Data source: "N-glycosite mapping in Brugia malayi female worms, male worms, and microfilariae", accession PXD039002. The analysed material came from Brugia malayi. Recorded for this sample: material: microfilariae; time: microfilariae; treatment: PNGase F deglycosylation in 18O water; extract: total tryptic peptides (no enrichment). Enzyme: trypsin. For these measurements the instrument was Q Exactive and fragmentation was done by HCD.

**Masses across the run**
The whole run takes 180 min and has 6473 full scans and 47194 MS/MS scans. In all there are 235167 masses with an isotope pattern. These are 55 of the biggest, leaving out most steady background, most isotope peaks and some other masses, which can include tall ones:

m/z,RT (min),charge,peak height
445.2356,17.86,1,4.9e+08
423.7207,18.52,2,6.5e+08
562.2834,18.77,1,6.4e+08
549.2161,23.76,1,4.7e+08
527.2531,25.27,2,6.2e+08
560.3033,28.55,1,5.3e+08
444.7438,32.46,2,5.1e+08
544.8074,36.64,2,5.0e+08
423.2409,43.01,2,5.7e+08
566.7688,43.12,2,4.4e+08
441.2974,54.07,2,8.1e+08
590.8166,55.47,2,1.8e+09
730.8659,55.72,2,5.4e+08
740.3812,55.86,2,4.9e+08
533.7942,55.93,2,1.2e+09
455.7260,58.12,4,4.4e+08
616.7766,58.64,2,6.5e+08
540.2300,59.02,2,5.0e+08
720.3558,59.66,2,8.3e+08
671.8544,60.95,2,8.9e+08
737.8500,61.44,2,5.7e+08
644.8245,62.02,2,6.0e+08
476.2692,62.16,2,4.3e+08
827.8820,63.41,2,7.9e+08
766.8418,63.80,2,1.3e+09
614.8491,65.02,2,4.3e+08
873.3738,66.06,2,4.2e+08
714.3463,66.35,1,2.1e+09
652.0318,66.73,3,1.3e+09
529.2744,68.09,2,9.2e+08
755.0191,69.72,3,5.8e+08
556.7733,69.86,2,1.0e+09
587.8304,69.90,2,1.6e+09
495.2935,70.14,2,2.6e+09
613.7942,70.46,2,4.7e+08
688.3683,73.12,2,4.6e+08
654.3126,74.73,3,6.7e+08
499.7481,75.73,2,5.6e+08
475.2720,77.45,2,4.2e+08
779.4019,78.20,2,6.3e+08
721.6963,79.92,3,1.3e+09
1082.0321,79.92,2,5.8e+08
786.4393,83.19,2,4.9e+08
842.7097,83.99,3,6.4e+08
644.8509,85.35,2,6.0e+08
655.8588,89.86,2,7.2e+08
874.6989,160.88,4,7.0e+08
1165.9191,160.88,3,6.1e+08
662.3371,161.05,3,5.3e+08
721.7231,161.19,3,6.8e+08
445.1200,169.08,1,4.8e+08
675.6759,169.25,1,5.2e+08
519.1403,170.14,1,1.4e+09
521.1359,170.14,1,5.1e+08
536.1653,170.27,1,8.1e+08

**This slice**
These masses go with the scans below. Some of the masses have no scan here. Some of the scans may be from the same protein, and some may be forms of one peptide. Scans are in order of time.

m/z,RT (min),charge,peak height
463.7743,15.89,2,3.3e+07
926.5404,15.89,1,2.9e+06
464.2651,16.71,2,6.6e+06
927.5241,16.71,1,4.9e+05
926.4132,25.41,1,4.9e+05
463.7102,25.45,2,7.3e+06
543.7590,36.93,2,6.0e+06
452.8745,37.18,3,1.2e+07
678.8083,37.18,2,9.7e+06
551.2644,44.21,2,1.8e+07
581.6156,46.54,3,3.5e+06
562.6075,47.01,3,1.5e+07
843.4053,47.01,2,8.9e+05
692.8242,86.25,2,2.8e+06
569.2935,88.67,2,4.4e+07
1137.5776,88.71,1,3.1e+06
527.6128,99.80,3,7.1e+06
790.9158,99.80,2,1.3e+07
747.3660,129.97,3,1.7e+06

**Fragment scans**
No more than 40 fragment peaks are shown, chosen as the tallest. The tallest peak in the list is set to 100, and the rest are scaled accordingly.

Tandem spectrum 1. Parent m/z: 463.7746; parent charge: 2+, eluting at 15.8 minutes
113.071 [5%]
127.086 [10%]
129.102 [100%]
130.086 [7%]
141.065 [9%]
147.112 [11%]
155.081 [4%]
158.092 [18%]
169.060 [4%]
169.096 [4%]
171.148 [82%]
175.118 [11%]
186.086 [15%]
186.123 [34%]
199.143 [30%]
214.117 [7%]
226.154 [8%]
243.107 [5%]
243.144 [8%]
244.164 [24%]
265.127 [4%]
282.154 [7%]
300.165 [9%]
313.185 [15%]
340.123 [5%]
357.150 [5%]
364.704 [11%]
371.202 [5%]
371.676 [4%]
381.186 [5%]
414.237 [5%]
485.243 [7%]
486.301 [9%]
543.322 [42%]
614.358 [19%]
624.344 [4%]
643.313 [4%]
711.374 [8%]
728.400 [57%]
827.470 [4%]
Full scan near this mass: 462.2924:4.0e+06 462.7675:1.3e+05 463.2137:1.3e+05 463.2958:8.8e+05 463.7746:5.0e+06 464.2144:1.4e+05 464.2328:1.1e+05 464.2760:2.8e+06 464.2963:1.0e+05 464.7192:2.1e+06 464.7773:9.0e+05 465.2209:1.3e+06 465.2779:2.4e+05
Fragment ions: y1 +K at 147.112, y2 +P at 244.164, y5 +GGK at 486.301, y6 +G at 543.322, y7 +A at 614.358, y8 +N at 728.400, y8 2+ at 364.704, y9 +V at 827.470, y9 2+ at 414.237, b2 +VV at 199.143, b3 +N at 313.185, y1-H2O at 129.102, y1-NH3 at 130.086, y2-H2O at 226.154, y8-NH3 at 711.374, a2 at 171.148, int. NA-CO at 158.092, int. NA at 186.086, int. GK at 186.123, int. VN at 214.117, int. NAG at 243.107, int. GGK at 243.144, int. GGGK at 300.165
Plausible peptides: {"VVNAGGGKPK": 0.99}
Protein: Heat shock 70 kDa protein (HSP70, P27541)

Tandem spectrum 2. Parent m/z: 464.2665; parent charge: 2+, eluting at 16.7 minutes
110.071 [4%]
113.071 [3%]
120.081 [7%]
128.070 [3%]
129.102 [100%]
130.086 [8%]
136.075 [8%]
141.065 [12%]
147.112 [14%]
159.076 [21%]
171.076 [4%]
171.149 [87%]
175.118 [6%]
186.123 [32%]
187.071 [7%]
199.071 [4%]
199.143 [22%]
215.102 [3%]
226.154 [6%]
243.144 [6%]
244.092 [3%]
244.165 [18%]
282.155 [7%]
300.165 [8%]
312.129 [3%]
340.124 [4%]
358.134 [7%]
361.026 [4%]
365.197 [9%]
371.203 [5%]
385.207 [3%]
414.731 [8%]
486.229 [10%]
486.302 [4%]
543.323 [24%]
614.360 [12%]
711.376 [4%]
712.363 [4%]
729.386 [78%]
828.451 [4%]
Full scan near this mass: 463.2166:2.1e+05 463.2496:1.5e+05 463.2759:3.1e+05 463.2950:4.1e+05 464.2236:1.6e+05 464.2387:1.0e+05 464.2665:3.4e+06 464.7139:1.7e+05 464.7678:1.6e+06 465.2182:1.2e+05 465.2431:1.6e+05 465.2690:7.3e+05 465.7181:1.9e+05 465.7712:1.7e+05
Compared with scan 1, this peptide measures about 0.98 Da heavier. Recurring here: that scan's b2, y1, y2, y5, y6 and y7. Moved by the same mass, divided by the ion's charge: that scan's y8 to 729.386, y8 2+ to 365.197, y9 to 828.451, y9 2+ to 414.731.
Fragment ions: y1 +K at 147.112, y2 +P at 244.165, y5 +GGK at 486.302, y6 +G at 543.323, y7 +A at 614.360, y8 +N(+0.98) at 729.386, y8 2+ at 365.197, y9 +V at 828.451, y9 2+ at 414.731, b2 +VV at 199.143, b4 +N(+0.98)A at 385.207, y1-H2O at 129.102, y1-NH3 at 130.086, y2-H2O at 226.154, y8-NH3 at 712.363, a2 at 171.149, int. N(+0.98)A-CO at 159.076, int. GK at 186.123, int. N(+0.98)A at 187.071, int. VN(+0.98) at 215.102, int. GGK at 243.144, int. N(+0.98)AG at 244.092, int. GGGK at 300.165
Plausible peptides: {"VVN(+0.98)AGGGKPK": 0.99}
Protein: Heat shock 70 kDa protein (HSP70, P27541)

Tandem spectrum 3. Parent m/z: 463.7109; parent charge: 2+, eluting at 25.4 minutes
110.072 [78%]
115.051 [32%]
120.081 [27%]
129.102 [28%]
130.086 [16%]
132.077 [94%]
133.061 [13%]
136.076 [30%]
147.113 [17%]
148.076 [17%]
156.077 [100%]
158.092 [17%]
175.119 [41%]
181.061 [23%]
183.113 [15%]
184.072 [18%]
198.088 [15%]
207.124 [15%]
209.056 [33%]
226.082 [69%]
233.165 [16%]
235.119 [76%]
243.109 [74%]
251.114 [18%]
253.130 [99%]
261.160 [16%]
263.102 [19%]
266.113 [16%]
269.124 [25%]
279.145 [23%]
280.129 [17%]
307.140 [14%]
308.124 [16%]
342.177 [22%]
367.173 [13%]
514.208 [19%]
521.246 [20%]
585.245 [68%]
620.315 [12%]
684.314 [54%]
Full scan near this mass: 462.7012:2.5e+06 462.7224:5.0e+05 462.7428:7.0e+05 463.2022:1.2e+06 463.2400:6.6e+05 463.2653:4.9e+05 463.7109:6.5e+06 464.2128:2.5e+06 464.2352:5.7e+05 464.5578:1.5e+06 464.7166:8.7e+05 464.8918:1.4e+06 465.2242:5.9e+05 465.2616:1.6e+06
Fragment ions: y1 +H at 156.077, y2 +P at 253.130, y3 +N at 367.173, y4 +M(+15.99) at 514.208, y5 +A at 585.245, y6 +V at 684.314, b2 +NQ at 243.109, b3 +V at 342.177, y2-H2O at 235.119, y5-CH4SO at 521.246, y6-CH4SO at 620.315, b2-NH3 at 226.082, immonium H at 110.072
Plausible peptides: {"NQVAM(+15.99)NPH": 0.95}
Protein: Heat shock 70 kDa protein (HSP70, P27541)

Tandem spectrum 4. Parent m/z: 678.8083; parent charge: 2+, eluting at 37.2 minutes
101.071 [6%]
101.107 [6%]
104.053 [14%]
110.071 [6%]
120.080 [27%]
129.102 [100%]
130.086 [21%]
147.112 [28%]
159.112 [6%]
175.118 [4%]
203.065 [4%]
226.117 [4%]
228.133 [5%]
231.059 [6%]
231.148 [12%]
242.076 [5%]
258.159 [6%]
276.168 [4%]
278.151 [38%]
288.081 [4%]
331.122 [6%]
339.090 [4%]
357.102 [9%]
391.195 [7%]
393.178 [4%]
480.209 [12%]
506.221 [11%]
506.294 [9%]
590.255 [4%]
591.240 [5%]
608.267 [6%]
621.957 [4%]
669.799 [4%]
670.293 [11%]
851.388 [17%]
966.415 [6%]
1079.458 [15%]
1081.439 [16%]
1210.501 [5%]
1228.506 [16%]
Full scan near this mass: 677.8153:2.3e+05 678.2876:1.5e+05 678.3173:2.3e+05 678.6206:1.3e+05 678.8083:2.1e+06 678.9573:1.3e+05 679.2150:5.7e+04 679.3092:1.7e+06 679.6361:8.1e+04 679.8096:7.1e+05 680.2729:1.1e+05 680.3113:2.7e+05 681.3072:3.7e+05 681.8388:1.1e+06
Fragment ions: y1 +K at 147.112, y2 +M at 278.151, y3 +D at 393.178, y4 +S at 480.209, y5 +Q at 608.267, y8 +GSV at 851.388, y9 +D at 966.415, y10 +D at 1081.439, y11 +F at 1228.506, b2 +KF at 276.168, b3 +D at 391.195, b4 +D at 506.221, b10 at 1079.458, b11 +M at 1210.501, y1-H2O at 129.102, y1-NH3 at 130.086, y5-H2O at 590.255, y5-NH3 at 591.240, b2-H2O at 258.159, a1 at 101.107, prec-H2O 2+ at 669.799, prec-NH3 2+ at 670.293, int. SD at 203.065, int. VQ at 228.133, int. DD at 231.059, int. DDG at 288.081, int. QSD at 331.122, immonium Q at 101.071, immonium M at 104.053, immonium F at 120.080
Plausible peptides: {"KFDDGSVQSDMK": 0.99}
Protein: Heat shock 70 kDa protein (HSP70, P27541)

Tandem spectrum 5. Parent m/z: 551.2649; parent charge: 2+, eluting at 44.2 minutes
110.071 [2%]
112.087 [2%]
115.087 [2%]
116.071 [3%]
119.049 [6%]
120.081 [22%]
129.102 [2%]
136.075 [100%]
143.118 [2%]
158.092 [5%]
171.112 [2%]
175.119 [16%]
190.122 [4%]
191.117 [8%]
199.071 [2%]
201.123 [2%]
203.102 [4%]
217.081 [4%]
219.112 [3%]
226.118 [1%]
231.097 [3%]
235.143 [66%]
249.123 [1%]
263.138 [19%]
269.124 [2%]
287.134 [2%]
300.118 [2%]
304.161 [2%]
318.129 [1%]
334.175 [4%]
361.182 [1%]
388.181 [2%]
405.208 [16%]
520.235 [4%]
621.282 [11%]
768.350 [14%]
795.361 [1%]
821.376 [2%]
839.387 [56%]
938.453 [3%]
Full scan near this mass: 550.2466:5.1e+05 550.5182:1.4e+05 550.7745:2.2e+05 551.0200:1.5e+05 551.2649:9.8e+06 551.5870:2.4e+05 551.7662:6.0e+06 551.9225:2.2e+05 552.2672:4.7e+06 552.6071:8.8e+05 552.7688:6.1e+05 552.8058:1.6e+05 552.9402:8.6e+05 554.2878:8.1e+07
Fragment ions: y1 +R at 175.119, y2 +E at 304.161, y3 +T at 405.208, y4 +D at 520.235, y5 +T at 621.282, y6 +F at 768.350, y7 +A at 839.387, y8 +V at 938.453, b2 +YV at 263.138, b3 +A at 334.175, y1-NH3 at 158.092, y2-NH3 at 287.134, y3-NH3 at 388.181, y7-H2O at 821.376, a2 at 235.143, int. VA-CO at 143.118, int. VA at 171.112, int. AF-CO at 191.117, int. TD-H2O at 199.071, int. TE-CO at 203.102, int. TD at 217.081, int. AF at 219.112, int. TE at 231.097, int. FT at 249.123, int. TDT-H2O at 300.118, int. TDT at 318.129, immonium R-NH3 at 112.087, immonium F at 120.081, immonium Y at 136.075
Plausible peptides: {"YVAFTDTER": 0.99}
Protein: Heat shock 70 kDa protein (HSP70, P27541)

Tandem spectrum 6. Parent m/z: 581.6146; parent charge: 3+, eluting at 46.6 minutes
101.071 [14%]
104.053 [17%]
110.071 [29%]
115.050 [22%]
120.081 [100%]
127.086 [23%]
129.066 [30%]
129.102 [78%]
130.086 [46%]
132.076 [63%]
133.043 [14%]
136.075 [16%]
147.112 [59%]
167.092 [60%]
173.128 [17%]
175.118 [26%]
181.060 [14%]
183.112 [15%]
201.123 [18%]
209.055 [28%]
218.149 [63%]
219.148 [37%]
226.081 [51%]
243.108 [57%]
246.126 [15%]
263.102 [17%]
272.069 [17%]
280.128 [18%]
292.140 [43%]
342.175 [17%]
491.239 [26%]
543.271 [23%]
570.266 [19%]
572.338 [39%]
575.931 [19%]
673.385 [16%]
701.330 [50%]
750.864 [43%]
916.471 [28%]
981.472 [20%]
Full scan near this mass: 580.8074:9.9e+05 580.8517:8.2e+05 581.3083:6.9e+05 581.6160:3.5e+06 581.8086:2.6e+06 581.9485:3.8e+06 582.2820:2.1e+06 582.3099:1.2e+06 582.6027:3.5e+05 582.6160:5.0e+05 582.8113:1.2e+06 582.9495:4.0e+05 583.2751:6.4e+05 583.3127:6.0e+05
Fragment ions: y1 +K at 147.112, y2 +A at 218.149, y3 2+ +D at 167.092, y9 2+ at 543.271, y12 2+ +AMN at 701.330, y13 2+ +V at 750.864, b2 +NQ at 243.108, b3 +V at 342.175, y1-H2O at 129.102, y1-NH3 at 130.086, y2-NH3 at 201.123, b2-NH3 at 226.081, prec-NH3 3+ at 575.931, int. FD at 263.102, int. PH(+57.02) at 292.140, immonium Q at 101.071, immonium M at 104.053, immonium H at 110.071, immonium F at 120.081
Plausible peptides: {"NQVAMNPH(+57.02)NTVFDAK": 0.35}
Protein: a variant or close relative of Heat shock 70 kDa protein (HSP70, P27541), if the peptide is right

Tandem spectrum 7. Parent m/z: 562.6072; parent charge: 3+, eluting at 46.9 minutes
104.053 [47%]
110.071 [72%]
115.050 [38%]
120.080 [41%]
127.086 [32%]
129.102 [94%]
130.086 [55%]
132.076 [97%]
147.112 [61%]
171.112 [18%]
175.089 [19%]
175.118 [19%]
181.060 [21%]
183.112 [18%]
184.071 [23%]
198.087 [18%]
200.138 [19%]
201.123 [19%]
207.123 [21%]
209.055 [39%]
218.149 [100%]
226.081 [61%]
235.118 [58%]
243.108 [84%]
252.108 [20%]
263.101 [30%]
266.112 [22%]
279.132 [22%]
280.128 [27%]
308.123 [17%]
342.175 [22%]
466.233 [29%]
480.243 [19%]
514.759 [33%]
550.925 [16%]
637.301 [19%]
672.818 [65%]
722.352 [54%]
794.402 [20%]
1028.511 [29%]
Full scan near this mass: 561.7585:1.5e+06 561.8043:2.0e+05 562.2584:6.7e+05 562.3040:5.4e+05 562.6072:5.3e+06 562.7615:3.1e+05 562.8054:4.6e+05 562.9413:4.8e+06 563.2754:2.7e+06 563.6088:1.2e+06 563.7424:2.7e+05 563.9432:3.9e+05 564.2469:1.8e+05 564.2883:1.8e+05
Fragment ions: y1 +K at 147.112, y2 +A at 218.149, y4 +FD at 480.243, y7 +NTV at 794.402, y8 2+ +H at 466.233, y9 +P at 1028.511, y9 2+ at 514.759, y11 2+ +MN at 637.301, y12 2+ +A at 672.818, y13 2+ +V at 722.352, b2 +NQ at 243.108, b3 +V at 342.175, y1-H2O at 129.102, y1-NH3 at 130.086, y2-H2O at 200.138, y2-NH3 at 201.123, b2-NH3 at 226.081, int. VA at 171.112, int. PH-CO at 207.123, int. PH at 235.118, int. HN at 252.108, int. FD at 263.101, immonium M at 104.053, immonium H at 110.071, immonium F at 120.080
Plausible peptides: {"NQVAMNPHNTVFDAK": 0.99}
Protein: a variant or close relative of Heat shock 70 kDa protein (HSP70, P27541)

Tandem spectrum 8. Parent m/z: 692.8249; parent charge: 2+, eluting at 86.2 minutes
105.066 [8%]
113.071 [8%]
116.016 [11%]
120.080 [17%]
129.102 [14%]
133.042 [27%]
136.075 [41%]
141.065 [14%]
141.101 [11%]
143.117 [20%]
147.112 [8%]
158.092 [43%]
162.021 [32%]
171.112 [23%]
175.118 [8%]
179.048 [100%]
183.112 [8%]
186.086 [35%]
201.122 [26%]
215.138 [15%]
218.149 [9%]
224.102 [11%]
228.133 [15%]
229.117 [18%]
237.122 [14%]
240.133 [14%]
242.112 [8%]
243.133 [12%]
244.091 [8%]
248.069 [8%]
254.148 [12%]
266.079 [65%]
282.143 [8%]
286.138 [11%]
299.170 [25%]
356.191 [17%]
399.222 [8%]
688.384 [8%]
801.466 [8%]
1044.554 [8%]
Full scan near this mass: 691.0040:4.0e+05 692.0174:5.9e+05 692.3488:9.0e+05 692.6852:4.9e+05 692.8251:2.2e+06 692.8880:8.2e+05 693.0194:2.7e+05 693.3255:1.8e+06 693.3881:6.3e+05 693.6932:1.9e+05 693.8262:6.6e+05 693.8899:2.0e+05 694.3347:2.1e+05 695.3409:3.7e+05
Fragment ions: y1 +C(+57.02) at 179.048, y2 +S at 266.079, b2 +NA at 186.086, b3 +I at 299.170, b4 +G at 356.191, y2-H2O at 248.069, b3-NH3 at 282.143, a2 at 158.092, int. IG-CO at 143.117, int. IG at 171.112, int. ID-CO at 201.122, int. ID at 229.117, int. GID at 286.138, int. IGID at 399.222, immonium C(cam) at 133.042, immonium Y at 136.075
Plausible peptides: {"NAIGIDLGTTYSC(+57.02)": 0.90}
Protein: Heat shock 70 kDa protein (HSP70, P27541)

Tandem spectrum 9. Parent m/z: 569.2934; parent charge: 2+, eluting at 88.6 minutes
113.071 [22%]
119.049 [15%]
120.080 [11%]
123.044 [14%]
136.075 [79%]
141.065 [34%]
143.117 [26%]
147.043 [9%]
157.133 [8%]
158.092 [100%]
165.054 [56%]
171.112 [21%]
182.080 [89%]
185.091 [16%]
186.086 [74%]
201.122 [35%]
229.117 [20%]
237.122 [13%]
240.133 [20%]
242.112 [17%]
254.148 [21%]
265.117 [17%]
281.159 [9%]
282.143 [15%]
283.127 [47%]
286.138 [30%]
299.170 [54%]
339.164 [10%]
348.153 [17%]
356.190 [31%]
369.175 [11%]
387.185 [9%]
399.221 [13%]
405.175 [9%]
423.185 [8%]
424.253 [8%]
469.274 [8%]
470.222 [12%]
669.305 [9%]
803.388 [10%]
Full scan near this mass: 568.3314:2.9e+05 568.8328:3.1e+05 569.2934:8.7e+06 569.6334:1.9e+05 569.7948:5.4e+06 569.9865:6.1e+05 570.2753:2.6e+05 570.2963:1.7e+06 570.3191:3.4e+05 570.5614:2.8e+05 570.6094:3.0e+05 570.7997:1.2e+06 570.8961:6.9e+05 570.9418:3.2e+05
Relative to scan 8, the neutral mass is about 247.06 Da lighter. The peaks in common include that scan's b2, b3 and b4.
Fragment ions: y1 +Y at 182.080, y2 +T at 283.127, y6 at 669.305, b2 +NA at 186.086, b3 +I at 299.170, b4 +G at 356.190, b5 +I at 469.274, y2-H2O at 265.117, y4-H2O at 423.185, b3-H2O at 281.159, b3-NH3 at 282.143, b4-NH3 at 339.164, a2 at 158.092, int. IG-CO at 143.117, int. IG at 171.112, int. ID-CO at 201.122, int. ID at 229.117, int. GID at 286.138, int. DLGT at 387.185, int. IGID at 399.221, immonium Y at 136.075
Plausible peptides: {"NAIGIDLGTTY": 0.99}
Protein: Heat shock 70 kDa protein (HSP70, P27541)

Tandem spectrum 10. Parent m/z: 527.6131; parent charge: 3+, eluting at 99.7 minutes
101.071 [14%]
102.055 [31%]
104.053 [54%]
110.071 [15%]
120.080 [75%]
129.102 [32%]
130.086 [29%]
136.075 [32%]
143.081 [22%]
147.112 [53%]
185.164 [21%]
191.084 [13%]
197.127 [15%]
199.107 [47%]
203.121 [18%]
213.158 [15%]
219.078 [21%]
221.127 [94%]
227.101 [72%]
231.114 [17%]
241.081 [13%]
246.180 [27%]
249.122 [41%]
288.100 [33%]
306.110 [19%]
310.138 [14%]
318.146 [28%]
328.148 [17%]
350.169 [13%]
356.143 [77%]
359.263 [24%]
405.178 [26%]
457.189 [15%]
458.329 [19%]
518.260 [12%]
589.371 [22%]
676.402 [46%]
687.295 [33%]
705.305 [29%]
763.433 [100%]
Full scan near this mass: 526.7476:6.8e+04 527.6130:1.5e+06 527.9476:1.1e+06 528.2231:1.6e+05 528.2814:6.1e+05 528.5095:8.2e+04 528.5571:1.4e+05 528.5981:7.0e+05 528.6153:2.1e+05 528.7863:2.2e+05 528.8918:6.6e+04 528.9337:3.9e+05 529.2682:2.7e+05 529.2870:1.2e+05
Fragment ions: y1 +K at 147.112, y2 +V at 246.180, y3 +L at 359.263, y4 +V at 458.329, y5 +M at 589.371, y6 +S at 676.402, y7 +S at 763.433, b2 +TF at 249.122, b3 +T at 350.169, b6 +PEE at 705.305, y1-H2O at 129.102, y1-NH3 at 130.086, b2-H2O at 231.114, b6-H2O at 687.295, a2 at 221.127, int. VL-CO at 185.164, int. SM-CO at 191.084, int. TP at 199.107, int. VL at 213.158, int. SM at 219.078, int. PE at 227.101, int. SSM-H2O at 288.100, int. SSM at 306.110, int. TPE-H2O at 310.138, int. SMV at 318.146, int. TPE at 328.148, int. PEE at 356.143, int. SSMV at 405.178, int. TPEE at 457.189, immonium E at 102.055, immonium M at 104.053, immonium F at 120.080
Plausible peptides: {"TFTPEEISSMVLVK": 0.99}
Protein: Heat shock 70 kDa protein (HSP70, P27541)

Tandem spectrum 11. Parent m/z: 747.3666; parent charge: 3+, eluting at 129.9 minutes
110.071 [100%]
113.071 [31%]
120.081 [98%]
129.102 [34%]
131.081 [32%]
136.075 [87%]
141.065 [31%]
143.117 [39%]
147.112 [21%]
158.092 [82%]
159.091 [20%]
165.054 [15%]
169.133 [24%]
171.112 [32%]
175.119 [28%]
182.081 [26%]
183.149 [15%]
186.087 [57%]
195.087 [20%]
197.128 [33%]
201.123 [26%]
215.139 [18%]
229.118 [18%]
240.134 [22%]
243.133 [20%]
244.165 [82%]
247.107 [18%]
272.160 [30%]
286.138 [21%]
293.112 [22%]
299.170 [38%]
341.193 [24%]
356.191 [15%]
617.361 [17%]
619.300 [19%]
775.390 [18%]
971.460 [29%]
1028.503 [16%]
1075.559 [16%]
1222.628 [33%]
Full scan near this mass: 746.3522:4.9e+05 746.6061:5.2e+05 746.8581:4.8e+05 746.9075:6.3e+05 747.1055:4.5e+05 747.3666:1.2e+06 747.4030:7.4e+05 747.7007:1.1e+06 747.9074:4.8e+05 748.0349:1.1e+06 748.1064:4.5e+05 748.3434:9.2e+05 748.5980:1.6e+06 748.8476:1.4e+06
Relative to scan 8, the neutral mass is about 855.44 Da heavier. Recurring here: scan 8's b2, b3 and b4.
Fragment ions: y1 +K at 147.112, y3 +HG at 341.193, y5 +FM at 619.300, y7 +GV at 775.390, y18 2+ at 971.460, b2 +NA at 186.087, b3 +I at 299.170, b4 +G at 356.191, y1-H2O at 129.102, a2 at 158.092, int. IG-CO at 143.117, int. IG at 171.112, int. HG at 195.087, int. ID-CO at 201.123, int. ID at 229.118, int. LGT at 272.160, int. GID at 286.138, immonium H at 110.071, immonium F at 120.081, immonium Y at 136.075
Plausible peptides: {"NAIGIDLGTTYSC(+57.02)VGVFMHGK": 0.90}
Protein: Heat shock 70 kDa protein (HSP70, P27541)

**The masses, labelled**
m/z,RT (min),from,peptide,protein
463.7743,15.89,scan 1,VVNAGGGKPK,HSP70
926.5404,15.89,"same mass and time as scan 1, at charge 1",VVNAGGGKPK,HSP70
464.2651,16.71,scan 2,VVN(+0.98)AGGGKPK,HSP70
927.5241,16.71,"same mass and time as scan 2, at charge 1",VVN(+0.98)AGGGKPK,HSP70
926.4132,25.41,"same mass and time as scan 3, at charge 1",NQVAM(+15.99)NPH,HSP70
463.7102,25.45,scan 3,NQVAM(+15.99)NPH,HSP70
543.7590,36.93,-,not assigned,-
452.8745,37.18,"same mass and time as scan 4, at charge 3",KFDDGSVQSDMK,HSP70
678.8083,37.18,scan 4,KFDDGSVQSDMK,HSP70
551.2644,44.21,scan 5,YVAFTDTER,HSP70
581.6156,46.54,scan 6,NQVAMNPH(+57.02)NTVFDAK (only a guess),"a variant or close relative of HSP70, if the peptide is right"
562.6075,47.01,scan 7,NQVAMNPHNTVFDAK,a variant or close relative of HSP70
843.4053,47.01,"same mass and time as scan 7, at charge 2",NQVAMNPHNTVFDAK,a variant or close relative of HSP70
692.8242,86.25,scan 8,NAIGIDLGTTYSC(+57.02),HSP70
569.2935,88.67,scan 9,NAIGIDLGTTY,HSP70
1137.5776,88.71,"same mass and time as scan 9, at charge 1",NAIGIDLGTTY,HSP70
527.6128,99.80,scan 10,TFTPEEISSMVLVK,HSP70
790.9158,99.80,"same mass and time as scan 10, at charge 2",TFTPEEISSMVLVK,HSP70
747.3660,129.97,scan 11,NAIGIDLGTTYSC(+57.02)VGVFMHGK,HSP70

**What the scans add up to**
- Scans 1, 2, 3, 4, 5, 7, 8, 9, 10 and 11: 9 peptides of Heat shock 70 kDa protein (HSP70, P27541) or of its close relatives. Scan 6 may belong here too.